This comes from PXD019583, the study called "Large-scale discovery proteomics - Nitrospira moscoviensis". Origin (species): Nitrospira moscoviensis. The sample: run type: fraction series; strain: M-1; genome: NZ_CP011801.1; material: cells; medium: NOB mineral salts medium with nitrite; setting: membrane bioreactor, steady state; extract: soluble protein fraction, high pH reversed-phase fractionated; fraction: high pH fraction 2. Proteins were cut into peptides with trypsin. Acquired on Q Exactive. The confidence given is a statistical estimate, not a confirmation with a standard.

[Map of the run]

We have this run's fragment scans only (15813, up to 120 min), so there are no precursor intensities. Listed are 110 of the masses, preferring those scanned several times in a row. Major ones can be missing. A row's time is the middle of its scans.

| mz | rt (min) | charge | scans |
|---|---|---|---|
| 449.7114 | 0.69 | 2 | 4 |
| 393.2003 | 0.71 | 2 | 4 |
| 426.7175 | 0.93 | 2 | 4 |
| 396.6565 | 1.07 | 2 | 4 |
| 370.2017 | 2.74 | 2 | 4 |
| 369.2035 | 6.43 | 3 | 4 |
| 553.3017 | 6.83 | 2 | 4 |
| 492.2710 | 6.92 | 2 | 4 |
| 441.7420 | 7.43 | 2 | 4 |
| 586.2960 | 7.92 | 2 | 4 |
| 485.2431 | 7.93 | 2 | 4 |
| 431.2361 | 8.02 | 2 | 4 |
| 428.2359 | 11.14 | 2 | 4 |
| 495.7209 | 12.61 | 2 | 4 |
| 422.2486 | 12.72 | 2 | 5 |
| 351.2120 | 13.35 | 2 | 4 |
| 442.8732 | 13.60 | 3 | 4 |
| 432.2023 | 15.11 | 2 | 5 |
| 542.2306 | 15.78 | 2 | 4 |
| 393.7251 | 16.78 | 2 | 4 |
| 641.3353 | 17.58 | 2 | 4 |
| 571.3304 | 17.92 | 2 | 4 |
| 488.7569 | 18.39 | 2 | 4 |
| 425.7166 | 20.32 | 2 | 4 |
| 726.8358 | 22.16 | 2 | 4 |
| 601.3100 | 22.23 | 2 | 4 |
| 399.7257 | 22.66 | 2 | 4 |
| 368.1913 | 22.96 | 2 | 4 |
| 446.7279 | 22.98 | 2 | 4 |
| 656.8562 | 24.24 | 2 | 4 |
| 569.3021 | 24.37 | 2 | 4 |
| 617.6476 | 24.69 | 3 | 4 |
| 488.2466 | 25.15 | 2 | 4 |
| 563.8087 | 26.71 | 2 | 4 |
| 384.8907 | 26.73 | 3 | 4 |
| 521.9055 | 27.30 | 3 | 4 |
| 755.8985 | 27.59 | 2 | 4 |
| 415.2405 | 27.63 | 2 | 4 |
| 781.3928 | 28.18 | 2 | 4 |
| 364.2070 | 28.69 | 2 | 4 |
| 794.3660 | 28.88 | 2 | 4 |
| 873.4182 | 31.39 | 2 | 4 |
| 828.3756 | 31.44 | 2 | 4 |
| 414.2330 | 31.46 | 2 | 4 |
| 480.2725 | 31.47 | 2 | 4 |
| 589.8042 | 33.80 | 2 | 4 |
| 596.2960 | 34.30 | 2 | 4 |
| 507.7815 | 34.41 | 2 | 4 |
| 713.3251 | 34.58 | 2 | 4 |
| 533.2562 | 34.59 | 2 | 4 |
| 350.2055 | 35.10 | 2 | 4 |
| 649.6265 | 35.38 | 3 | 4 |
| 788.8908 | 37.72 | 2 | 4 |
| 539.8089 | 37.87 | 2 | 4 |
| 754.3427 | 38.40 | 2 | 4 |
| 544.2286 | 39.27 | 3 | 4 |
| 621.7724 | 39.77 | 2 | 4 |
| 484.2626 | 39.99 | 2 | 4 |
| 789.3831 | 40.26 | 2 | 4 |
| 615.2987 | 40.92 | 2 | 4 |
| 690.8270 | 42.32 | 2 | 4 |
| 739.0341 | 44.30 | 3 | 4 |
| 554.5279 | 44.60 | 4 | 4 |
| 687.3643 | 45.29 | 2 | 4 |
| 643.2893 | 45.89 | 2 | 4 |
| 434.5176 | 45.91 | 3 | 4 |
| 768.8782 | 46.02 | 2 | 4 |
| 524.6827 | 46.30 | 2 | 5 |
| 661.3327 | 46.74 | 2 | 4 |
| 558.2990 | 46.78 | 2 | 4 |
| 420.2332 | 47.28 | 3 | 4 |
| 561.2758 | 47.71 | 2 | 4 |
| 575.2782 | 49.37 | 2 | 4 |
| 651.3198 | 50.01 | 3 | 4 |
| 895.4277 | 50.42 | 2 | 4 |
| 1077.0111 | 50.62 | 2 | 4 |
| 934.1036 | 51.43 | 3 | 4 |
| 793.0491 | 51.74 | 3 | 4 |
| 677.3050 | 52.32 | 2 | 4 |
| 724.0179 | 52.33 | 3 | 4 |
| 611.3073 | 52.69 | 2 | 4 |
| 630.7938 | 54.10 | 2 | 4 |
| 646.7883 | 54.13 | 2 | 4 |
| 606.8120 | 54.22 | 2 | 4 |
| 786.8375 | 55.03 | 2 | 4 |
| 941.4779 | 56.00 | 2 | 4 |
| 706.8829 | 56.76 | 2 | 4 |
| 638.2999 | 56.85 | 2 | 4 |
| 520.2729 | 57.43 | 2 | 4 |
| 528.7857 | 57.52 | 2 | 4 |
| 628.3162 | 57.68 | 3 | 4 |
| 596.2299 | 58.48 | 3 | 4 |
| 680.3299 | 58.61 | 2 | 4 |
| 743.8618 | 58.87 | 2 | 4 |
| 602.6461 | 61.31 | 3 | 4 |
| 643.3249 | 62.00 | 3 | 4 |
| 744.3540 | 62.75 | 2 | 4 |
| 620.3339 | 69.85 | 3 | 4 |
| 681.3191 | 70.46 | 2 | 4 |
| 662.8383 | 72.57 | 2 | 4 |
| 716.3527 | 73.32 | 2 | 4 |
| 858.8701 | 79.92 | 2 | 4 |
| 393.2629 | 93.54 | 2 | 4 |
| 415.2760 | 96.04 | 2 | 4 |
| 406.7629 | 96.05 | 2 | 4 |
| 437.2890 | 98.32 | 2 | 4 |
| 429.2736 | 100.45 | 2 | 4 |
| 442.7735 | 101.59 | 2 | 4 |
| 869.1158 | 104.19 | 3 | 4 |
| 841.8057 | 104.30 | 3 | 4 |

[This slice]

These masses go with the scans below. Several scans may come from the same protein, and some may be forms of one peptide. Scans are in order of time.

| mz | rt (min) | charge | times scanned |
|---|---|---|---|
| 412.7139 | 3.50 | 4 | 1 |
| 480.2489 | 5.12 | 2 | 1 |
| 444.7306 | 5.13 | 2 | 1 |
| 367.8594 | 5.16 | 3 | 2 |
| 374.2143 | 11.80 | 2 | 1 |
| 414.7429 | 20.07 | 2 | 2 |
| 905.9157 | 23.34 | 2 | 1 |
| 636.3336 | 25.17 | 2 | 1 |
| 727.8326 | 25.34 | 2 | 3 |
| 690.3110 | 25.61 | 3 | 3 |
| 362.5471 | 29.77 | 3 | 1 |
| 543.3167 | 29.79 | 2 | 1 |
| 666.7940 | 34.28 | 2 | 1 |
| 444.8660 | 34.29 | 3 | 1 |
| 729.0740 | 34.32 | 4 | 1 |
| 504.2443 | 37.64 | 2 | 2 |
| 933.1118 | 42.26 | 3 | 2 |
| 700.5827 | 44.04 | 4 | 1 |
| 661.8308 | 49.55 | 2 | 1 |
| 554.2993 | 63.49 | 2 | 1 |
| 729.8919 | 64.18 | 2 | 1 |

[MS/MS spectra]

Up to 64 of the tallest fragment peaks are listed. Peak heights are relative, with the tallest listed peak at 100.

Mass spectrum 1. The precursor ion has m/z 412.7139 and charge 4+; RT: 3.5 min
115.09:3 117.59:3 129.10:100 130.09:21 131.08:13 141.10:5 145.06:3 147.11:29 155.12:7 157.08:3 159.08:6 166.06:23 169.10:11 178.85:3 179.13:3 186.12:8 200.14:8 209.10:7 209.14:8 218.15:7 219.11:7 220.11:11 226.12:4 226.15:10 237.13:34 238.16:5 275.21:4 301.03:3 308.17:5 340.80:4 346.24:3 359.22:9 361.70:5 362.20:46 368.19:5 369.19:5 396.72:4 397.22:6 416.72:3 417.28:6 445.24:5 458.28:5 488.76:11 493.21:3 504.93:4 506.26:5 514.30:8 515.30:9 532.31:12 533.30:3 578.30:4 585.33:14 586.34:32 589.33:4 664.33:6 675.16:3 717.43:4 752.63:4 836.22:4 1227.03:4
Likeliest peptide: M[+15.9949]VKPAESGDGKDAAKK, almost certain
From: ATP-dependent Clp protease proteolytic subunit (clpP, A0A0K2G6Z7)
Assignments:
115.09 3 none
117.59 3 none
129.10 100 y1-H2O
130.09 21 y1-NH3
131.08 13 none
141.10 5 none
145.06 3 none
147.11 29 y1
155.12 7 none
157.08 3 none
159.08 6 none
166.06 23 none
169.10 11 none
178.85 3 none
179.13 3 none
186.12 8 none
200.14 8 none
209.10 7 none
209.14 8 none
218.15 7 none
219.11 7 a2
220.11 11 none
226.12 4 none
226.15 10 none
237.13 34 none
238.16 5 none
275.21 4 y2
301.03 3 none
308.17 5 none
340.80 4 none
346.24 3 y3
359.22 9 y7 2+
361.70 5 none
362.20 46 none
368.19 5 none
369.19 5 y11 3+
396.72 4 p-CH4SO 4+
397.22 6 none
416.72 3 y8 2+
417.28 6 y4
445.24 5 y9 2+
458.28 5 none
488.76 11 y10 2+
493.21 3 none
504.93 4 none
506.26 5 none
514.30 8 y5-H2O
515.30 9 none
532.31 12 y5
533.30 3 none
578.30 4 none
585.33 14 none
586.34 32 none
589.33 4 none
664.33 6 none
675.16 3 none
717.43 4 y7
752.63 4 none
836.22 4 none
1227.03 4 none

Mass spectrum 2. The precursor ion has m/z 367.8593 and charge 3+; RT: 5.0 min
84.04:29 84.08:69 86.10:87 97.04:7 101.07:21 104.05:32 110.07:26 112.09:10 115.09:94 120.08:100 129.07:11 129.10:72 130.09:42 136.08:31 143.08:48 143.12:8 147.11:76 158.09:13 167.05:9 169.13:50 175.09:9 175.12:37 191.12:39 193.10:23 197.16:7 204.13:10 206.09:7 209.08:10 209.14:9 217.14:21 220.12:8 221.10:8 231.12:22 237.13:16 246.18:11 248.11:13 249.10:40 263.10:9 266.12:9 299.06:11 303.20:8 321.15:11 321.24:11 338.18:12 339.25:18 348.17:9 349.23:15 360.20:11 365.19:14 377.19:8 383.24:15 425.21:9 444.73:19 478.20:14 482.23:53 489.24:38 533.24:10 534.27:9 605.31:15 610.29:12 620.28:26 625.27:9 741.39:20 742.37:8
Likeliest peptide: AAAFDDKHVK, almost certain
From: Uncharacterized protein (NITMOv2_0568, A0A0K2G824)
Assignments:
84.04 29 none
84.08 69 immonium K-NH3
86.10 87 none
97.04 7 none
101.07 21 none
104.05 32 none
110.07 26 immonium H
112.09 10 none
115.09 94 a2
120.08 100 immonium F
129.07 11 none
129.10 72 y1-H2O
130.09 42 y1-NH3
136.08 31 none
143.08 48 b2
143.12 8 none
147.11 76 y1
158.09 13 none
167.05 9 none
169.13 50 none
175.09 9 none
175.12 37 none
191.12 39 none
193.10 23 none
197.16 7 none
204.13 10 none
206.09 7 none
209.08 10 none
209.14 9 none
217.14 21 none
220.12 8 none
221.10 8 none
231.12 22 none
237.13 16 none
246.18 11 y2
248.11 13 none
249.10 40 none
263.10 9 none
266.12 9 none
299.06 11 none
303.20 8 none
321.15 11 none
321.24 11 none
338.18 12 none
339.25 18 none
348.17 9 none
349.23 15 none
360.20 11 none
365.19 14 none
377.19 8 none
383.24 15 y3
425.21 9 none
444.73 19 y7 2+
478.20 14 none
482.23 53 none
489.24 38 none
533.24 10 none
534.27 9 none
605.31 15 none
610.29 12 none
620.28 26 none
625.27 9 none
741.39 20 y6
742.37 8 none
Another precursor seems to contribute: QHVQGAGSYR, charge 3, m/z 368.18; its peaks: y1 (175.12) | b2 (266.12) | y2 (338.18) | b3 (365.19) | y3 (425.21) | y4 (482.23) | y6 (610.29)

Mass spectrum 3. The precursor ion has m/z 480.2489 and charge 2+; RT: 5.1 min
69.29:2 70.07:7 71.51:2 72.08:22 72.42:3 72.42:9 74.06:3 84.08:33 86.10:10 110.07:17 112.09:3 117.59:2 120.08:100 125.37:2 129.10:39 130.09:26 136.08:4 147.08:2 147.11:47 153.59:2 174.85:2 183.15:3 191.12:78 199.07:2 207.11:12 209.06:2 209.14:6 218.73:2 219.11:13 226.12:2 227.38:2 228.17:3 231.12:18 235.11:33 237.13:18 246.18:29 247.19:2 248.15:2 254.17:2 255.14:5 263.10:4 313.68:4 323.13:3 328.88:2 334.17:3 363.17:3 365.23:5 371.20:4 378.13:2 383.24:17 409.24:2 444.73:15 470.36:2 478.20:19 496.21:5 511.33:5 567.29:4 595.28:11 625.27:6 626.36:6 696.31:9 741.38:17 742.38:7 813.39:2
Relative to scan 2, the neutral mass is about 142.07 Da lighter. Shared peaks include that scan's y1, y2, y3, y6 and y7 2+.
Likeliest peptide: AFDDKHVK, almost certain
From: Uncharacterized protein (NITMOv2_0568, A0A0K2G824)
Assignments:
69.29 2 none
70.07 7 none
71.51 2 none
72.08 22 immonium V
72.42 3 none
72.42 9 none
74.06 3 none
84.08 33 immonium K-NH3
86.10 10 none
110.07 17 immonium H
112.09 3 none
117.59 2 none
120.08 100 immonium F
125.37 2 none
129.10 39 y1-H2O
130.09 26 y1-NH3
136.08 4 none
147.08 2 none
147.11 47 y1
153.59 2 none
174.85 2 none
183.15 3 none
191.12 78 a2
199.07 2 none
207.11 12 none
209.06 2 none
209.14 6 int. HV-CO
218.73 2 none
219.11 13 b2
226.12 2 none
227.38 2 none
228.17 3 y2-H2O
231.12 18 none
235.11 33 none
237.13 18 int. HV
246.18 29 y2
247.19 2 none
248.15 2 none
254.17 2 none
255.14 5 none
263.10 4 none
313.68 4 y5 2+
323.13 3 none
328.88 2 none
334.17 3 none
363.17 3 none
365.23 5 y3-H2O
371.20 4 y6 2+
378.13 2 int. FDD
383.24 17 y3
409.24 2 none
444.73 15 y7 2+
470.36 2 none
478.20 19 none
496.21 5 int. DDKH
511.33 5 y4
567.29 4 none
595.28 11 none
625.27 6 none
626.36 6 y5
696.31 9 b6-H2O
741.38 17 y6
742.38 7 none
813.39 2 b7

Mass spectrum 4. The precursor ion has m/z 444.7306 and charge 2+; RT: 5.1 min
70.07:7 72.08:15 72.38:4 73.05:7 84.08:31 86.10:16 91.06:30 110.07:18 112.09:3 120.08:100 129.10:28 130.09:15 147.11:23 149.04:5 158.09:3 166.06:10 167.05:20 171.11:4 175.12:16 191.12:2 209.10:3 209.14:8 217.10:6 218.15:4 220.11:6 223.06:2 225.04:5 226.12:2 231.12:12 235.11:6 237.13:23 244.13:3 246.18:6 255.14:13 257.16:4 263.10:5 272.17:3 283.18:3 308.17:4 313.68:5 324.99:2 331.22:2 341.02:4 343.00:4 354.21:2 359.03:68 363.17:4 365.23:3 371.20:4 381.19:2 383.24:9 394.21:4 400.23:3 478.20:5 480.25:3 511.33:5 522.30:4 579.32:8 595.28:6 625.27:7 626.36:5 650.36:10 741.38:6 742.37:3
Against scan 3, the neutral mass is about 71.04 Da lighter. Recurring here: that scan's y1, y2, y3, y4, y5, y5 2+, y6 and y6 2+.
Likeliest peptide: FDDKHVK, almost certain
From: Uncharacterized protein (NITMOv2_0568, A0A0K2G824)
Assignments:
70.07 7 none
72.08 15 immonium V
72.38 4 none
73.05 7 none
84.08 31 immonium K-NH3
86.10 16 none
91.06 30 none
110.07 18 immonium H
112.09 3 none
120.08 100 immonium F
129.10 28 y1-H2O
130.09 15 y1-NH3
147.11 23 y1
149.04 5 none
158.09 3 none
166.06 10 none
167.05 20 none
171.11 4 none
175.12 16 none
191.12 2 none
209.10 3 none
209.14 8 none
217.10 6 none
218.15 4 none
220.11 6 none
223.06 2 none
225.04 5 none
226.12 2 none
231.12 12 none
235.11 6 a2
237.13 23 none
244.13 3 none
246.18 6 y2
255.14 13 none
257.16 4 none
263.10 5 b2
272.17 3 none
283.18 3 none
308.17 4 none
313.68 5 y5 2+
324.99 2 none
331.22 2 none
341.02 4 none
343.00 4 none
354.21 2 none
359.03 68 none
363.17 4 none
365.23 3 y3-H2O
371.20 4 y6 2+
381.19 2 int. DKH
383.24 9 y3
394.21 4 none
400.23 3 none
478.20 5 none
480.25 3 int. DKHV
511.33 5 y4
522.30 4 none
579.32 8 none
595.28 6 none
625.27 7 b5-H2O
626.36 5 y5
650.36 10 none
741.38 6 y6
742.37 3 none

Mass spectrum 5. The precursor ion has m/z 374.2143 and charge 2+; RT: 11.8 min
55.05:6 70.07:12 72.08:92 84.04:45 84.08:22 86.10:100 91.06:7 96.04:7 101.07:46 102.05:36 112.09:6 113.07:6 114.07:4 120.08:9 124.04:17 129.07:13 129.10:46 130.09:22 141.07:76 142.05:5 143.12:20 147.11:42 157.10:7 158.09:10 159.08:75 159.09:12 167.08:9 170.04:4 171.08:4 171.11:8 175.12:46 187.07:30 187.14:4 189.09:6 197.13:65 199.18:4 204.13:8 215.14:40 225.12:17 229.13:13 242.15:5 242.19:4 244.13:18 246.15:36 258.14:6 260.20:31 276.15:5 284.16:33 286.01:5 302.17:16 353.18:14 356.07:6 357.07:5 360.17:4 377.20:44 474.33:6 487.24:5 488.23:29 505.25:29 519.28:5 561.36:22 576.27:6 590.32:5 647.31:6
Likeliest peptide: GESTLLK, about even
From: Uncharacterized protein (NITMOv2_0568, A0A0K2G824), if the peptide is right
Assignments:
55.05 6 none
70.07 12 none
72.08 92 none
84.04 45 immonium E-H2O
84.08 22 immonium K-NH3
86.10 100 immonium L/I
91.06 7 none
96.04 7 none
101.07 46 none
102.05 36 immonium E
112.09 6 none
113.07 6 none
114.07 4 none
120.08 9 none
124.04 17 none
129.07 13 none
129.10 46 y1-H2O
130.09 22 y1-NH3
141.07 76 none
142.05 5 none
143.12 20 none
147.11 42 y1
157.10 7 none
158.09 10 none
159.08 75 a2
159.09 12 none
167.08 9 none
170.04 4 none
171.08 4 none
171.11 8 none
175.12 46 none
187.07 30 b2
187.14 4 none
189.09 6 none
197.13 65 none
199.18 4 none
204.13 8 none
215.14 40 none
225.12 17 none
229.13 13 none
242.15 5 none
242.19 4 y2-H2O
244.13 18 none
246.15 36 none
258.14 6 none
260.20 31 y2
276.15 5 none
284.16 33 int. STL-H2O
286.01 5 none
302.17 16 int. STL
353.18 14 none
356.07 6 none
357.07 5 none
360.17 4 none
377.20 44 none
474.33 6 y4
487.24 5 none
488.23 29 none
505.25 29 none
519.28 5 none
561.36 22 y5
576.27 6 none
590.32 5 none
647.31 6 none

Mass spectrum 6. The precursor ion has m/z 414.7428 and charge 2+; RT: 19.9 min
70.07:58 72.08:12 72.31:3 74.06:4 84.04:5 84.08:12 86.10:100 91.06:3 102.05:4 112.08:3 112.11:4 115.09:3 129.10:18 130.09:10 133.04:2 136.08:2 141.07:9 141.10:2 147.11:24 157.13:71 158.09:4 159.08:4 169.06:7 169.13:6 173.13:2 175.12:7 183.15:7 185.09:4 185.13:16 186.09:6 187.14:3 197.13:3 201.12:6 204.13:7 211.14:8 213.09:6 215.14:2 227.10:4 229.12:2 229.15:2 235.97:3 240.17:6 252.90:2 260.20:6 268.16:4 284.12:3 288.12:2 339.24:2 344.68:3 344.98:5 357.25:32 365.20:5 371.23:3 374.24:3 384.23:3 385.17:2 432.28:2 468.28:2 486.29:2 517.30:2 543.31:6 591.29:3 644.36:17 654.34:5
Likeliest peptide: ALTGEPLK, almost certain
From: Methylamine utilization protein MauG (ccA1, A0A0K2G8U7)
Assignments:
70.07 58 immonium P
72.08 12 none
72.31 3 none
74.06 4 immonium T
84.04 5 immonium E-H2O
84.08 12 immonium K-NH3
86.10 100 immonium L/I
91.06 3 none
102.05 4 immonium E
112.08 3 none
112.11 4 none
115.09 3 none
129.10 18 y1-H2O
130.09 10 y1-NH3
133.04 2 none
136.08 2 none
141.07 9 int. TG-H2O
141.10 2 none
147.11 24 y1
157.13 71 a2
158.09 4 none
159.08 4 int. TG
169.06 7 none
169.13 6 none
173.13 2 none
175.12 7 none
183.15 7 int. PL-CO
185.09 4 none
185.13 16 b2
186.09 6 none
187.14 3 int. LT-CO
197.13 3 int. LT-H2O
201.12 6 none
204.13 7 none
211.14 8 int. PL
213.09 6 none
215.14 2 int. LT
227.10 4 int. EP
229.12 2 none
229.15 2 none
235.97 3 none
240.17 6 none
252.90 2 none
260.20 6 y2
268.16 4 b3-H2O
284.12 3 int. GEP
288.12 2 int. TGE
339.24 2 y3-H2O
344.68 3 none
344.98 5 none
357.25 32 y3
365.20 5 none
371.23 3 none
374.24 3 none
384.23 3 none
385.17 2 int. TGEP
432.28 2 none
468.28 2 y4-H2O
486.29 2 y4
517.30 2 none
543.31 6 y5
591.29 3 none
644.36 17 y6
654.34 5 none

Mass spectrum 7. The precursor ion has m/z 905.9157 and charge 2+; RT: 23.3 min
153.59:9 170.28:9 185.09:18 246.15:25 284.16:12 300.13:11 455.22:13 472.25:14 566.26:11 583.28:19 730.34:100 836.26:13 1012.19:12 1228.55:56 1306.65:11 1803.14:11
Likeliest peptide: SPVNGQPTANDPGQSDAR, highly likely
From: Uncharacterized protein (NITMOv2_0568, A0A0K2G824)
Assignments:
153.59 9 none
170.28 9 none
185.09 18 b2
246.15 25 y2
284.16 12 b3
300.13 11 int. NGQ
455.22 13 b5
472.25 14 none
566.26 11 y11 2+
583.28 19 b6
730.34 100 y7
836.26 13 none
1012.19 12 none
1228.55 56 y12
1306.65 11 none
1803.14 11 none

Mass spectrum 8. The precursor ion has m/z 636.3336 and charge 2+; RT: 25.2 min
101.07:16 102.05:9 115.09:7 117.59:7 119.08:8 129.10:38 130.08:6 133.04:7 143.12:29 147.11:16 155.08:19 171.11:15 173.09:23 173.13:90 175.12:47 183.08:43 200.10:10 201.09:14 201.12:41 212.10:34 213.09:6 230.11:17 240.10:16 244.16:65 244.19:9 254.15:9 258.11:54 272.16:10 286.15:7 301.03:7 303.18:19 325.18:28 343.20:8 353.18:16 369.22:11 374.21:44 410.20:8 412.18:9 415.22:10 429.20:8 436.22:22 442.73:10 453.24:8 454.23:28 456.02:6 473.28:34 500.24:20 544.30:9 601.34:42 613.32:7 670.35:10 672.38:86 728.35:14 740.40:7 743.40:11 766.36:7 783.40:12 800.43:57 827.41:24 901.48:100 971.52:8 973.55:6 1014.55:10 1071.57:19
Likeliest peptide: EAGLTQAQVAQR, almost certain
From: HTH cro/C1-type domain-containing protein (NITMOv2_1377, A0A0K2GAA3)
Assignments:
101.07 16 immonium Q
102.05 9 a1
115.09 7 none
117.59 7 none
119.08 8 none
129.10 38 none
130.08 6 none
133.04 7 none
143.12 29 int. GL-CO
147.11 16 none
155.08 19 none
171.11 15 int. GL
173.09 23 a2
173.13 90 none
175.12 47 y1
183.08 43 b2-H2O
200.10 10 int. QA
201.09 14 b2
201.12 41 none
212.10 34 none
213.09 6 none
230.11 17 a3
240.10 16 b3-H2O
244.16 65 none
244.19 9 none
254.15 9 int. GLT-H2O
258.11 54 b3
272.16 10 int. GLT
286.15 7 y2-NH3
301.03 7 none
303.18 19 y2
325.18 28 int. LTQ-H2O
343.20 8 int. LTQ
353.18 16 b4-H2O
369.22 11 none
374.21 44 y3
410.20 8 none
412.18 9 none
415.22 10 none
429.20 8 int. TQAQ
436.22 22 none
442.73 10 y8-NH3 2+
453.24 8 none
454.23 28 b5-H2O
456.02 6 none
473.28 34 y4
500.24 20 none
544.30 9 none
601.34 42 y5
613.32 7 none
670.35 10 none
672.38 86 y6
728.35 14 none
740.40 7 none
743.40 11 none
766.36 7 none
783.40 12 y7-NH3
800.43 57 y7
827.41 24 none
901.48 100 y8
971.52 8 none
973.55 6 none
1014.55 10 y9
1071.57 19 none

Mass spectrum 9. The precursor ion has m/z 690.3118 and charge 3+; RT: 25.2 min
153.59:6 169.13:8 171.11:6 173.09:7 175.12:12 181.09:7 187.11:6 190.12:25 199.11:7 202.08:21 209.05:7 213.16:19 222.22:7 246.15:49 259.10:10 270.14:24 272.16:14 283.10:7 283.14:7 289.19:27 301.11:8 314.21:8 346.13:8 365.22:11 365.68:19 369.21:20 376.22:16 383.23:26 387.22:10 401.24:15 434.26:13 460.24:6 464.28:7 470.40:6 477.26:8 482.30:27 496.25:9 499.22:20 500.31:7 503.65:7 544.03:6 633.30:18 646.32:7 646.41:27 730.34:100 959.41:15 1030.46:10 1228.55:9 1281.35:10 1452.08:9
Against scan 7, this peptide measures about 258.10 Da heavier. Recurring here: that scan's y2, y7 and y12.
Likeliest peptide: NSGSPVNGQPTANDPGQSDAR, almost certain
From: Uncharacterized protein (NITMOv2_0568, A0A0K2G824)
Assignments:
153.59 6 none
169.13 8 none
171.11 6 none
173.09 7 none
175.12 12 y1
181.09 7 y3 2+
187.11 6 none
190.12 25 none
199.11 7 none
202.08 21 b2
209.05 7 none
213.16 19 none
222.22 7 none
246.15 49 y2
259.10 10 b3
270.14 24 int. PTA
272.16 14 none
283.10 7 none
283.14 7 int. GQP
289.19 27 none
301.11 8 int. AND
314.21 8 none
346.13 8 b4
365.22 11 none
365.68 19 y7 2+
369.21 20 none
376.22 16 none
383.23 26 none
387.22 10 none
401.24 15 none
434.26 13 none
460.24 6 none
464.28 7 none
470.40 6 none
477.26 8 none
482.30 27 none
496.25 9 int. PVNGQ
499.22 20 int. PTAND
500.31 7 none
503.65 7 none
544.03 6 none
633.30 18 y6
646.32 7 none
646.41 27 none
730.34 100 y7
959.41 15 y9
1030.46 10 y10
1228.55 9 y12
1281.35 10 none
1452.08 9 none

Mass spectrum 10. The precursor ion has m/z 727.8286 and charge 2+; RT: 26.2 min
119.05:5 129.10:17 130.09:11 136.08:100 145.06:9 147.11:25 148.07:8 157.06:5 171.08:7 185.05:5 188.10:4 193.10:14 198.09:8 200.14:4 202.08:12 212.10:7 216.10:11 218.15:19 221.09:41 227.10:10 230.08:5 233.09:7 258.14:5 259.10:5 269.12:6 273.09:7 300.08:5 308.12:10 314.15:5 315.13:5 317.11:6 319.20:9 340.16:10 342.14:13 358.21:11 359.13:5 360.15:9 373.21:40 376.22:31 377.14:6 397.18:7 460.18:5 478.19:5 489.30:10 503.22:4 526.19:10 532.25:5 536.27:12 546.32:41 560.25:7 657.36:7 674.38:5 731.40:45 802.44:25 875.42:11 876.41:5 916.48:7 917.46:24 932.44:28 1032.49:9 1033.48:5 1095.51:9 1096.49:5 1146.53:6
Likeliest peptide: GSNTYGPNQYPEK, almost certain
From: dTDP-glucose 4,6-dehydratase (rmlB, A0A0K2GGY4)
Assignments:
119.05 5 none
129.10 17 y1-H2O
130.09 11 y1-NH3
136.08 100 immonium Y
145.06 9 b2
147.11 25 y1
148.07 8 none
157.06 5 none
171.08 7 none
185.05 5 none
188.10 4 none
193.10 14 none
198.09 8 none
200.14 4 none
202.08 12 none
212.10 7 none
216.10 11 none
218.15 19 none
221.09 41 none
227.10 10 none
230.08 5 none
233.09 7 none
258.14 5 y2-H2O
259.10 5 b3
269.12 6 int. GPN
273.09 7 none
300.08 5 none
308.12 10 none
314.15 5 none
315.13 5 none
317.11 6 none
319.20 9 none
340.16 10 int. PNQ
342.14 13 b4-H2O
358.21 11 none
359.13 5 none
360.15 9 b4
373.21 40 y3
376.22 31 none
377.14 6 none
397.18 7 int. GPNQ
460.18 5 none
478.19 5 none
489.30 10 none
503.22 4 int. PNQY
526.19 10 none
532.25 5 none
536.27 12 y4
546.32 41 none
560.25 7 none
657.36 7 none
674.38 5 none
731.40 45 none
802.44 25 none
875.42 11 y7
876.41 5 none
916.48 7 none
917.46 24 none
932.44 28 y8
1032.49 9 none
1033.48 5 none
1095.51 9 y9
1096.49 5 none
1146.53 6 none

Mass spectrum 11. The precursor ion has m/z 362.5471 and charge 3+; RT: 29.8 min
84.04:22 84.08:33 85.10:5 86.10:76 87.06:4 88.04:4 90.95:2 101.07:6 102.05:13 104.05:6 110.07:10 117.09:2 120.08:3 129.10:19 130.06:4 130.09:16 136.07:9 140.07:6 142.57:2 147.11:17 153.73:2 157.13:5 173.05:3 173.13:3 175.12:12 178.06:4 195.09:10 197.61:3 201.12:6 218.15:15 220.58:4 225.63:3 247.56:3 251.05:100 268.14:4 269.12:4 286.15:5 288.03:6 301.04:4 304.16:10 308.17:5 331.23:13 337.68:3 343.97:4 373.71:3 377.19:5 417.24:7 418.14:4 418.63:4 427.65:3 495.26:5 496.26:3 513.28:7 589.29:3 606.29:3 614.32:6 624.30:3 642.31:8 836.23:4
Likeliest peptide: ERLNEILAK, almost certain
From: ATP-dependent Clp protease proteolytic subunit (clpP, A0A0K2G6Z7)
Assignments:
84.04 22 immonium E-H2O
84.08 33 immonium K-NH3
85.10 5 none
86.10 76 immonium L/I
87.06 4 immonium N
88.04 4 none
90.95 2 none
101.07 6 none
102.05 13 a1
104.05 6 none
110.07 10 none
117.09 2 none
120.08 3 none
129.10 19 y1-H2O
130.06 4 none
130.09 16 y1-NH3
136.07 9 none
140.07 6 none
142.57 2 none
147.11 17 y1
153.73 2 none
157.13 5 none
173.05 3 none
173.13 3 none
175.12 12 none
178.06 4 none
195.09 10 none
197.61 3 none
201.12 6 y2-NH3
218.15 15 y2
220.58 4 none
225.63 3 none
247.56 3 none
251.05 100 none
268.14 4 b2-H2O
269.12 4 b2-NH3
286.15 5 b2
288.03 6 none
301.04 4 none
304.16 10 none
308.17 5 none
331.23 13 y3
337.68 3 none
343.97 4 none
373.71 3 none
377.19 5 none
417.24 7 none
418.14 4 none
418.63 4 none
427.65 3 none
495.26 5 b4-H2O
496.26 3 none
513.28 7 b4
589.29 3 none
606.29 3 none
614.32 6 a5
624.30 3 b5-H2O
642.31 8 b5
836.23 4 none

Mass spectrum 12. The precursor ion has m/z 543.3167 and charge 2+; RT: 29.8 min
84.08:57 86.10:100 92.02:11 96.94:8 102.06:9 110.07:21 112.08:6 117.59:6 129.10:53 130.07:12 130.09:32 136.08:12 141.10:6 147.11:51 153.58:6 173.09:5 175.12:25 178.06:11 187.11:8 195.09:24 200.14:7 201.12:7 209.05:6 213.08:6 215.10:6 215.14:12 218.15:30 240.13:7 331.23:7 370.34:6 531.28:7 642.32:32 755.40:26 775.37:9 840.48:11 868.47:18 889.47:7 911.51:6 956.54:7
The same neutral mass as scan 11, at another charge and at about the same time. The peaks in common include that scan's b5, y1, y2 and y3.
Likeliest peptide: ERLNEILAK, almost certain
From: ATP-dependent Clp protease proteolytic subunit (clpP, A0A0K2G6Z7)
Assignments:
84.08 57 immonium K-NH3
86.10 100 immonium L/I
92.02 11 none
96.94 8 none
102.06 9 a1
110.07 21 none
112.08 6 none
117.59 6 none
129.10 53 y1-H2O
130.07 12 none
130.09 32 y1-NH3
136.08 12 none
141.10 6 none
147.11 51 y1
153.58 6 none
173.09 5 none
175.12 25 none
178.06 11 none
187.11 8 none
195.09 24 none
200.14 7 y2-H2O
201.12 7 y2-NH3
209.05 6 none
213.08 6 none
215.10 6 none
215.14 12 none
218.15 30 y2
240.13 7 none
331.23 7 y3
370.34 6 none
531.28 7 none
642.32 32 b5
755.40 26 b6
775.37 9 none
840.48 11 none
868.47 18 b7
889.47 7 none
911.51 6 none
956.54 7 none

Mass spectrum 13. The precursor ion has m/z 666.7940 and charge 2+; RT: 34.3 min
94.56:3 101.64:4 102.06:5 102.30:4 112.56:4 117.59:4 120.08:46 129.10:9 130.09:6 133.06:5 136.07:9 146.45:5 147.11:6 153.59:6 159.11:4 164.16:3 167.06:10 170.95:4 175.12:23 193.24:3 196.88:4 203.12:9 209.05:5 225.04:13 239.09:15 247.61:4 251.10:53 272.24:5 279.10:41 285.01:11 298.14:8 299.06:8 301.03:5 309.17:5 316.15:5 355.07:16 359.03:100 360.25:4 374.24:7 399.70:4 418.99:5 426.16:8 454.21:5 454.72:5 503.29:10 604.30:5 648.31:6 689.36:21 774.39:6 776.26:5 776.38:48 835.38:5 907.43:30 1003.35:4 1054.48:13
Likeliest peptide: DYFMSGEEAKR, almost certain
From: ATP-dependent Clp protease proteolytic subunit (clpP, A0A0K2G6Z7)
Assignments:
94.56 3 none
101.64 4 none
102.06 5 immonium E
102.30 4 none
112.56 4 none
117.59 4 none
120.08 46 immonium F
129.10 9 none
130.09 6 none
133.06 5 none
136.07 9 immonium Y
146.45 5 none
147.11 6 none
153.59 6 none
159.11 4 none
164.16 3 none
167.06 10 none
170.95 4 none
175.12 23 y1
193.24 3 none
196.88 4 none
203.12 9 none
209.05 5 none
225.04 13 none
239.09 15 none
247.61 4 none
251.10 53 a2
272.24 5 none
279.10 41 b2
285.01 11 none
298.14 8 none
299.06 8 none
301.03 5 none
309.17 5 none
316.15 5 none
355.07 16 none
359.03 100 none
360.25 4 none
374.24 7 y3
399.70 4 none
418.99 5 none
426.16 8 b3
454.21 5 y8 2+
454.72 5 none
503.29 10 y4
604.30 5 none
648.31 6 none
689.36 21 y6
774.39 6 none
776.26 5 none
776.38 48 y7
835.38 5 none
907.43 30 y8
1003.35 4 none
1054.48 13 y9

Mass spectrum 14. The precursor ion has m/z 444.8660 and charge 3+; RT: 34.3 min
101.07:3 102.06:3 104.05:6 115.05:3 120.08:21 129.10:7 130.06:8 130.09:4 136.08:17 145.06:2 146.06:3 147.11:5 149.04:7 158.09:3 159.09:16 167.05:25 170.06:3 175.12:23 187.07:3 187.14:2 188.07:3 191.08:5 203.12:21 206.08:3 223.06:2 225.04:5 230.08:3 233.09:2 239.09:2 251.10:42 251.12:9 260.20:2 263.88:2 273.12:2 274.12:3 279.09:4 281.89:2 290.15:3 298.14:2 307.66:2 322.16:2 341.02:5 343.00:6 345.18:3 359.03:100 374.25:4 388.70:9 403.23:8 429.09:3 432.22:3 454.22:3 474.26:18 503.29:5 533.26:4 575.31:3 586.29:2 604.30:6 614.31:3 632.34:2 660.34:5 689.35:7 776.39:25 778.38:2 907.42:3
Same neutral mass as scan 13, at another charge and at about the same time. The peaks in common include that scan's b2, y1, y3, y4, y6, y7, y8 and y8 2+.
Likeliest peptide: DYFMSGEEAKR, almost certain
From: ATP-dependent Clp protease proteolytic subunit (clpP, A0A0K2G6Z7)
Assignments:
101.07 3 none
102.06 3 immonium E
104.05 6 immonium M
115.05 3 none
120.08 21 immonium F
129.10 7 none
130.06 8 none
130.09 4 none
136.08 17 immonium Y
145.06 2 none
146.06 3 none
147.11 5 none
149.04 7 none
158.09 3 y1-NH3
159.09 16 none
167.05 25 none
170.06 3 none
175.12 23 y1
187.07 3 none
187.14 2 none
188.07 3 none
191.08 5 none
203.12 21 none
206.08 3 none
223.06 2 none
225.04 5 none
230.08 3 none
233.09 2 none
239.09 2 none
251.10 42 a2
251.12 9 none
260.20 2 none
263.88 2 none
273.12 2 none
274.12 3 none
279.09 4 b2
281.89 2 none
290.15 3 none
298.14 2 none
307.66 2 y5-H2O 2+
322.16 2 none
341.02 5 none
343.00 6 none
345.18 3 y6 2+
359.03 100 none
374.25 4 y3
388.70 9 y7 2+
403.23 8 none
429.09 3 none
432.22 3 none
454.22 3 y8 2+
474.26 18 none
503.29 5 y4
533.26 4 none
575.31 3 none
586.29 2 none
604.30 6 none
614.31 3 none
632.34 2 y5
660.34 5 none
689.35 7 y6
776.39 25 y7
778.38 2 none
907.42 3 y8
Another precursor seems to contribute: GGDWALDR, charge 2, m/z 445.21; its peaks: b2 (115.05) | b3 (230.08) | y2 (290.15) | y3 (403.23) | y4 (474.26) | y5 (660.34)

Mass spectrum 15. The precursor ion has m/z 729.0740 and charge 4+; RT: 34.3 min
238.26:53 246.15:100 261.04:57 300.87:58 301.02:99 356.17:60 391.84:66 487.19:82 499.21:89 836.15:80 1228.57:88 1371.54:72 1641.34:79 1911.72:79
Likeliest peptide: HEGYPMKNSGSPVN[+0.9840]GQPTANDPGQSDAR picked at isotope +1, about even / HEGYPMKN[+0.9840]SGSPVNGQPTANDPGQSDAR picked at isotope +1, less likely
From: Uncharacterized protein (NITMOv2_0568, A0A0K2G824), if the peptide is right
Assignments (first sequence):
238.26 53 none
246.15 100 y2
261.04 57 none
300.87 58 none
301.02 99 none
356.17 60 none
391.84 66 none
487.19 82 b4
499.21 89 none
836.15 80 none
1228.57 88 y12
1371.54 72 none
1641.34 79 none
1911.72 79 none

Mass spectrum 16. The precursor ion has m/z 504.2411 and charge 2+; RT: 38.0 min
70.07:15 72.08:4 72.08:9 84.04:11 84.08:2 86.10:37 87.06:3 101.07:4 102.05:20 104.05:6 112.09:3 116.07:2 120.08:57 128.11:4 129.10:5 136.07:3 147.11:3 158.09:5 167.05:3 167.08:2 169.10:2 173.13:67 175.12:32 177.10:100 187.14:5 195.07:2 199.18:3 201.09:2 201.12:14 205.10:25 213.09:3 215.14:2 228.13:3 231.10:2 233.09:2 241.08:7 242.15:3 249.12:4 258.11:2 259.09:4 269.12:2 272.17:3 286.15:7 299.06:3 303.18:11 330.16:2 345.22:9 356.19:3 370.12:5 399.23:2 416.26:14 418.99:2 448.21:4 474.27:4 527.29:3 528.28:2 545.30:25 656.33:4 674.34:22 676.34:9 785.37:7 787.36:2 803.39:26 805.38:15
Likeliest peptide: GFEEELQR, almost certain
From: HTH cro/C1-type domain-containing protein (NITMOv2_1377, A0A0K2GAA3)
Assignments:
70.07 15 none
72.08 4 none
72.08 9 none
84.04 11 immonium E-H2O
84.08 2 none
86.10 37 immonium L/I
87.06 3 none
101.07 4 immonium Q
102.05 20 immonium E
104.05 6 none
112.09 3 immonium R-NH3
116.07 2 none
120.08 57 immonium F
128.11 4 none
129.10 5 none
136.07 3 none
147.11 3 none
158.09 5 y1-NH3
167.05 3 none
167.08 2 none
169.10 2 none
173.13 67 none
175.12 32 y1
177.10 100 a2
187.14 5 none
195.07 2 none
199.18 3 none
201.09 2 none
201.12 14 none
205.10 25 b2
213.09 3 none
215.14 2 none
228.13 3 none
231.10 2 int. EE-CO
233.09 2 none
241.08 7 int. EE-H2O
242.15 3 int. LQ
249.12 4 none
258.11 2 none
259.09 4 int. EE
269.12 2 none
272.17 3 none
286.15 7 y2-NH3
299.06 3 none
303.18 11 y2
330.16 2 none
345.22 9 none
356.19 3 none
370.12 5 none
399.23 2 y3-NH3
416.26 14 y3
418.99 2 none
448.21 4 none
474.27 4 none
527.29 3 y4-H2O
528.28 2 y4-NH3
545.30 25 y4
656.33 4 y5-H2O
674.34 22 y5
676.34 9 none
785.37 7 y6-H2O
787.36 2 none
803.39 26 y6
805.38 15 none
Another precursor seems to contribute: SIEMAEGLR, charge 2, m/z 503.25; its peaks: b2 (201.12) | b3 (330.16) | y3 (345.22) | y4 (474.27) | y6 (676.34) | y7 (805.38)

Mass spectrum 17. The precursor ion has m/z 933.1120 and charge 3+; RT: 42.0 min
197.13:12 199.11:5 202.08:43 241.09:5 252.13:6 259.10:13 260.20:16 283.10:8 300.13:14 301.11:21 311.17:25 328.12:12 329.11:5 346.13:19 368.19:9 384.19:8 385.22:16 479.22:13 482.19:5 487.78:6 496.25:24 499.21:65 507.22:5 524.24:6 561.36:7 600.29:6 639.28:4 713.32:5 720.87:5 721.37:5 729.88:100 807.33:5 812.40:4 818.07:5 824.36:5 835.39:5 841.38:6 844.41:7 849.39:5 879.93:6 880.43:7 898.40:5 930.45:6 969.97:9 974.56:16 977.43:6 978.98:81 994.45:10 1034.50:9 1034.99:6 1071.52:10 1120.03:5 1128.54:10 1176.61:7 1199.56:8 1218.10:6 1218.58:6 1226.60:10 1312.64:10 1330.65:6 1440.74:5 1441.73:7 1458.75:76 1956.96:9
Relative to scan 9, this peptide measures about 728.40 Da heavier. Shared peaks include scan 9's b2, b3 and b4. Shifted by that mass, divided by the ion's charge: scan 9's y2 to 974.56 (y9 here), y7 to 1458.75 (y14 here), y7 2+ to 729.88 (y14 2+ here), y12 to 1956.96 (y19 here).
Likeliest peptide: NSGSPVNGQPTANDPGQSDARGESTLLK, almost certain
From: Uncharacterized protein (NITMOv2_0568, A0A0K2G824)
Assignments:
197.13 12 int. PV
199.11 5 int. PT
202.08 43 b2
241.09 5 b3-H2O
252.13 6 none
259.10 13 b3
260.20 16 y2
283.10 8 none
300.13 14 int. NGQ
301.11 21 int. AND
311.17 25 int. PVN
328.12 12 b4-H2O
329.11 5 b4-NH3
346.13 19 b4
368.19 9 int. PVNG
384.19 8 int. GQPT
385.22 16 none
479.22 13 none
482.19 5 none
487.78 6 y9 2+
496.25 24 int. PVNGQ
499.21 65 int. PTAND
507.22 5 none
524.24 6 b6-H2O
561.36 7 y5
600.29 6 none
639.28 4 b7-NH3
713.32 5 b8
720.87 5 y14-H2O 2+
721.37 5 y14-H2O 2+ isotope
729.88 100 y14 2+
807.33 5 none
812.40 4 none
818.07 5 none
824.36 5 none
835.39 5 none
841.38 6 b9
844.41 7 y16 2+
849.39 5 none
879.93 6 y17 2+
880.43 7 y17 2+ isotope
898.40 5 none
930.45 6 y18 2+
969.97 9 y19-H2O 2+
974.56 16 y9
977.43 6 none
978.98 81 y19 2+
994.45 10 none
1034.50 9 y20-NH3 2+
1034.99 6 none
1071.52 10 y21 2+
1120.03 5 y22-NH3 2+
1128.54 10 y22 2+
1176.61 7 y11
1199.56 8 none
1218.10 6 none
1218.58 6 none
1226.60 10 y24 2+
1312.64 10 none
1330.65 6 none
1440.74 5 y14-H2O
1441.73 7 y14-NH3
1458.75 76 y14
1956.96 9 y19

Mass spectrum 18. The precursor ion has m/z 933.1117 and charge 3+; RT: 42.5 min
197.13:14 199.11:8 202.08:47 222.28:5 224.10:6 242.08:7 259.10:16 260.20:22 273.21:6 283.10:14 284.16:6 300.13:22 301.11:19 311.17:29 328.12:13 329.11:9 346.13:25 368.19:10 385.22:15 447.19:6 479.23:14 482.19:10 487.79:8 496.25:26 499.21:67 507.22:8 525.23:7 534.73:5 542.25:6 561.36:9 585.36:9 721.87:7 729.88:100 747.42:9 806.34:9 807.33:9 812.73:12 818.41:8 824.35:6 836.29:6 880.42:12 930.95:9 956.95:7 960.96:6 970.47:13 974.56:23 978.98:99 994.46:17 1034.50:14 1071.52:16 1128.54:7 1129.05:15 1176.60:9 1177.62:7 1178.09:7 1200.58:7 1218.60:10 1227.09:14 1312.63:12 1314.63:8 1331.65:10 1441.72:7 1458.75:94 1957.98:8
The same precursor as scan 17 and at about the same time. The peaks in common include that scan's y5, y9, y9 2+, y14, y14 2+, y19 2+, y21 2+ and y22 2+.
Likeliest peptide: NSGSPVNGQPTANDPGQSDARGESTLLK, highly likely
From: Uncharacterized protein (NITMOv2_0568, A0A0K2G824)
Assignments:
197.13 14 int. PV
199.11 8 int. PT
202.08 47 b2
222.28 5 none
224.10 6 none
242.08 7 b3-NH3
259.10 16 b3
260.20 22 y2
273.21 6 none
283.10 14 none
284.16 6 int. SPV
300.13 22 int. NGQ
301.11 19 int. AND
311.17 29 int. PVN
328.12 13 b4-H2O
329.11 9 b4-NH3
346.13 25 b4
368.19 10 int. PVNG
385.22 15 none
447.19 6 none
479.23 14 none
482.19 10 none
487.79 8 y9 2+
496.25 26 none
499.21 67 int. PTAND
507.22 8 none
525.23 7 b6-NH3
534.73 5 none
542.25 6 b6
561.36 9 y5
585.36 9 none
721.87 7 none
729.88 100 y14 2+
747.42 9 y7
806.34 9 none
807.33 9 none
812.73 12 none
818.41 8 none
824.35 6 b9-NH3
836.29 6 none
880.42 12 none
930.95 9 none
956.95 7 none
960.96 6 none
970.47 13 y19-NH3 2+
974.56 23 y9
978.98 99 y19 2+
994.46 17 none
1034.50 14 y20-NH3 2+
1071.52 16 y21 2+
1128.54 7 y22 2+
1129.05 15 y22 2+ isotope
1176.60 9 none
1177.62 7 none
1178.09 7 y23 2+
1200.58 7 none
1218.60 10 none
1227.09 14 none
1312.63 12 none
1314.63 8 none
1331.65 10 none
1441.72 7 y14-NH3
1458.75 94 y14
1957.98 8 none

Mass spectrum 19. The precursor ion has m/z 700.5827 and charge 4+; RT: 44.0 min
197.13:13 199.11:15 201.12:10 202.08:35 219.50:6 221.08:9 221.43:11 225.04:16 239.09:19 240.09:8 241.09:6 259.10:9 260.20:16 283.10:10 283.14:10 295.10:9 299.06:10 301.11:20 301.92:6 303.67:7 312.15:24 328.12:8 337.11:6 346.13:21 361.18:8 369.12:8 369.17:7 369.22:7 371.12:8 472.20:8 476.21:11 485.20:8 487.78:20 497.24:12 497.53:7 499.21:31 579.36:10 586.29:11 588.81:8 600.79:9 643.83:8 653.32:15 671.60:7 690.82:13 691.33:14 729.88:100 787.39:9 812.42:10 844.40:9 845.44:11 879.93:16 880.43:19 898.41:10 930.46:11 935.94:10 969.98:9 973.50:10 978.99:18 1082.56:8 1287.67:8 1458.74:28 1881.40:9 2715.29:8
Likeliest peptide: NSGSPVN[+0.9840]GQPTANDPGQSDARGESTLLK picked at isotope +1, highly likely
From: Uncharacterized protein (NITMOv2_0568, A0A0K2G824)
Assignments:
197.13 13 int. PV
199.11 15 int. PT
201.12 10 none
202.08 35 b2
219.50 6 none
221.08 9 none
221.43 11 none
225.04 16 none
239.09 19 none
240.09 8 none
241.09 6 b3-H2O
259.10 9 b3
260.20 16 y2
283.10 10 none
283.14 10 int. GQP
295.10 9 none
299.06 10 none
301.11 20 int. N[+0.9840]GQ
301.92 6 none
303.67 7 none
312.15 24 int. PVN[+0.9840]
328.12 8 b4-H2O
337.11 6 none
346.13 21 b4
361.18 8 none
369.12 8 none
369.17 7 int. PVN[+0.9840]G
369.22 7 none
371.12 8 none
472.20 8 none
476.21 11 none
485.20 8 int. PGQSD
487.78 20 y9 2+
497.24 12 int. PVN[+0.9840]GQ
497.53 7 none
499.21 31 int. PTAND
579.36 10 none
586.29 11 none
588.81 8 y11 2+
600.79 9 none
643.83 8 y12-H2O 2+
653.32 15 none
671.60 7 none
690.82 13 none
691.33 14 none
729.88 100 y14 2+
787.39 9 y15 2+
812.42 10 none
844.40 9 y16 2+
845.44 11 none
879.93 16 y17 2+
880.43 19 y17 2+ isotope
898.41 10 none
930.46 11 y18 2+
935.94 10 none
969.98 9 y19-H2O 2+
973.50 10 none
978.99 18 y19 2+
1082.56 8 none
1287.67 8 none
1458.74 28 y14
1881.40 9 none
2715.29 8 none

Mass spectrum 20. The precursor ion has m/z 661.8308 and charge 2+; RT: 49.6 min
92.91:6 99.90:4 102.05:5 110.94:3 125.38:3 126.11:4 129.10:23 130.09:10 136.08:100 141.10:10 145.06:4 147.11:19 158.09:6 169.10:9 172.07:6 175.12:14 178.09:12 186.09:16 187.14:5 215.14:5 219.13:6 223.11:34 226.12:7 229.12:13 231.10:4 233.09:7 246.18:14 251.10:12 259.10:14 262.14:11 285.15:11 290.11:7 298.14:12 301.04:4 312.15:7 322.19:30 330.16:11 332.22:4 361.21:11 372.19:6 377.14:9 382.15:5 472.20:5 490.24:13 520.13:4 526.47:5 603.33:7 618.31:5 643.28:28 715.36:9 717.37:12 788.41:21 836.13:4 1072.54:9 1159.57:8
Likeliest peptide: YSGNLANLEDVK, almost certain
From: dTDP-glucose 4,6-dehydratase (rmlB, A0A0K2GGY4)
Assignments:
92.91 6 none
99.90 4 none
102.05 5 immonium E
110.94 3 none
125.38 3 none
126.11 4 none
129.10 23 y1-H2O
130.09 10 y1-NH3
136.08 100 immonium Y
141.10 10 none
145.06 4 int. SG
147.11 19 y1
158.09 6 int. AN-CO
169.10 9 none
172.07 6 int. GN
175.12 14 none
178.09 12 none
186.09 16 int. AN
187.14 5 none
215.14 5 none
219.13 6 none
223.11 34 a2
226.12 7 none
229.12 13 none
231.10 4 none
233.09 7 b2-H2O
246.18 14 y2
251.10 12 b2
259.10 14 int. SGN
262.14 11 none
285.15 11 int. GNL
290.11 7 b3-H2O
298.14 12 none
301.04 4 none
312.15 7 none
322.19 30 none
330.16 11 none
332.22 4 none
361.21 11 y3
372.19 6 int. SGNL
377.14 9 none
382.15 5 none
472.20 5 int. NLED
490.24 13 y4
520.13 4 none
526.47 5 none
603.33 7 y5
618.31 5 none
643.28 28 none
715.36 9 none
717.37 12 y6
788.41 21 y7
836.13 4 none
1072.54 9 y10
1159.57 8 y11

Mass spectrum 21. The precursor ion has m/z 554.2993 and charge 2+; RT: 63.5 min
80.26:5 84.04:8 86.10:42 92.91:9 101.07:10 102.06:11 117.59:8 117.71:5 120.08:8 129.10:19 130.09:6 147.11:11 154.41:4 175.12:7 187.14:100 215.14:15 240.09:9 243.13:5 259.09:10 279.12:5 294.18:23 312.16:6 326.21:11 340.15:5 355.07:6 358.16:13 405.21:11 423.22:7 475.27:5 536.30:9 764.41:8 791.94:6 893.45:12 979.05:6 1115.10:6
Likeliest peptide: TLEEVIEFK, almost certain
From: Methylamine utilization protein MauG (ccA1, A0A0K2G8U7)
Assignments:
80.26 5 none
84.04 8 immonium E-H2O
86.10 42 immonium L/I
92.91 9 none
101.07 10 none
102.06 11 immonium E
117.59 8 none
117.71 5 none
120.08 8 immonium F
129.10 19 y1-H2O
130.09 6 y1-NH3
147.11 11 y1
154.41 4 none
175.12 7 none
187.14 100 a2
215.14 15 b2
240.09 9 none
243.13 5 none
259.09 10 int. EE
279.12 5 none
294.18 23 y2
312.16 6 none
326.21 11 none
340.15 5 int. EEV-H2O
355.07 6 none
358.16 13 int. EEV
405.21 11 y3-H2O
423.22 7 y3
475.27 5 none
536.30 9 y4
764.41 8 y6
791.94 6 none
893.45 12 y7
979.05 6 none
1115.10 6 none

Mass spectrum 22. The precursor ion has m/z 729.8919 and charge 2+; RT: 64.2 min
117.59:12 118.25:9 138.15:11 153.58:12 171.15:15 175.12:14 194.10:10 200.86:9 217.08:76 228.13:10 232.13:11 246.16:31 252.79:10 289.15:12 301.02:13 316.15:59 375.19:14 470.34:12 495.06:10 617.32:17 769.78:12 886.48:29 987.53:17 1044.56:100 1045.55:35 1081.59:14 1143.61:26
Likeliest peptide: TDVVGTGVLLEEAR, almost certain
From: dTDP-glucose 4,6-dehydratase (rmlB, A0A0K2GGY4)
Assignments:
117.59 12 none
118.25 9 none
138.15 11 none
153.58 12 none
171.15 15 none
175.12 14 y1
194.10 10 none
200.86 9 none
217.08 76 b2
228.13 10 none
232.13 11 none
246.16 31 y2
252.79 10 none
289.15 12 none
301.02 13 none
316.15 59 b3
375.19 14 y3
470.34 12 none
495.06 10 none
617.32 17 y5
769.78 12 none
886.48 29 y8
987.53 17 y9
1044.56 100 y10
1045.55 35 none
1081.59 14 none
1143.61 26 none

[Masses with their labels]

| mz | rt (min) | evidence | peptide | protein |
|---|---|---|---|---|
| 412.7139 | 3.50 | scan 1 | M[+15.9949]VKPAESGDGKDAAKK | clpP |
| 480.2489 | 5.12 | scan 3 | AFDDKHVK | Uncharacterized protein (A0A0K2G824) |
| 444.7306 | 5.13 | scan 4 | FDDKHVK | Uncharacterized protein (A0A0K2G824) |
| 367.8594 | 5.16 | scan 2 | AAAFDDKHVK | Uncharacterized protein (A0A0K2G824) |
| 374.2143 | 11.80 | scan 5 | GESTLLK (uncertain) | Uncharacterized protein (A0A0K2G824), if the peptide is right |
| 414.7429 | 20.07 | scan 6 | ALTGEPLK | ccA1 |
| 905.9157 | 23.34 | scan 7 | SPVNGQPTANDPGQSDAR | Uncharacterized protein (A0A0K2G824) |
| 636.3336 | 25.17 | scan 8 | EAGLTQAQVAQR | HTH cro/C1-type domain-containing protein (A0A0K2GAA3) |
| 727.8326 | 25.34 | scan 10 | GSNTYGPNQYPEK | rmlB |
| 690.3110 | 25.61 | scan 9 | NSGSPVNGQPTANDPGQSDAR | Uncharacterized protein (A0A0K2G824) |
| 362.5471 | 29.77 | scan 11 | ERLNEILAK | clpP |
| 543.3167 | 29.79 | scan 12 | ERLNEILAK | clpP |
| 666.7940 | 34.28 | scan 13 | DYFMSGEEAKR | clpP |
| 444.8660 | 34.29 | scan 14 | DYFMSGEEAKR | clpP |
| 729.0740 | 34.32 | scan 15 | HEGYPMKNSGSPVN[+0.9840]GQPTANDPGQSDAR picked at isotope +1 (only a guess) | Uncharacterized protein (A0A0K2G824), if the peptide is right |
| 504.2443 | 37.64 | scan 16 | GFEEELQR | HTH cro/C1-type domain-containing protein (A0A0K2GAA3) |
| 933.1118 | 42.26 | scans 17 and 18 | NSGSPVNGQPTANDPGQSDARGESTLLK | Uncharacterized protein (A0A0K2G824) |
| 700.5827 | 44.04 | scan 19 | NSGSPVN[+0.9840]GQPTANDPGQSDARGESTLLK picked at isotope +1 | Uncharacterized protein (A0A0K2G824) |
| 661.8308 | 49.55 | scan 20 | YSGNLANLEDVK | rmlB |
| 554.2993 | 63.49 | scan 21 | TLEEVIEFK | ccA1 |
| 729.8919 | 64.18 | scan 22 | TDVVGTGVLLEEAR | rmlB |

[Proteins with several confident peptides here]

- Scans 1, 11, 12, 13 and 14: 3 peptides of ATP-dependent Clp protease proteolytic subunit (clpP, A0A0K2G6Z7). These scans cover residues 147-155, 171-181 and 195-210 of its 210 residues.
- Scans 2, 3, 4, 7, 9, 17, 18 and 19: 6 peptides of Uncharacterized protein (NITMOv2_0568, A0A0K2G824). These scans cover residues 38-75 of its 122 residues. Scans 5 and 15 may belong here too.
- Scans 6 and 21: 2 peptides of Methylamine utilization protein MauG (ccA1, A0A0K2G8U7). These scans cover residues 275-283 and 316-323 of its 331 residues.
- Scans 8 and 16: 2 peptides of HTH cro/C1-type domain-containing protein (NITMOv2_1377, A0A0K2GAA3). These scans cover residues 25-32 and 45-56 of its 105 residues.
- Scans 10, 20 and 22: 3 peptides of dTDP-glucose 4,6-dehydratase (rmlB, A0A0K2GGY4). These scans cover residues 35-46, 98-111 and 174-186 of its 341 residues.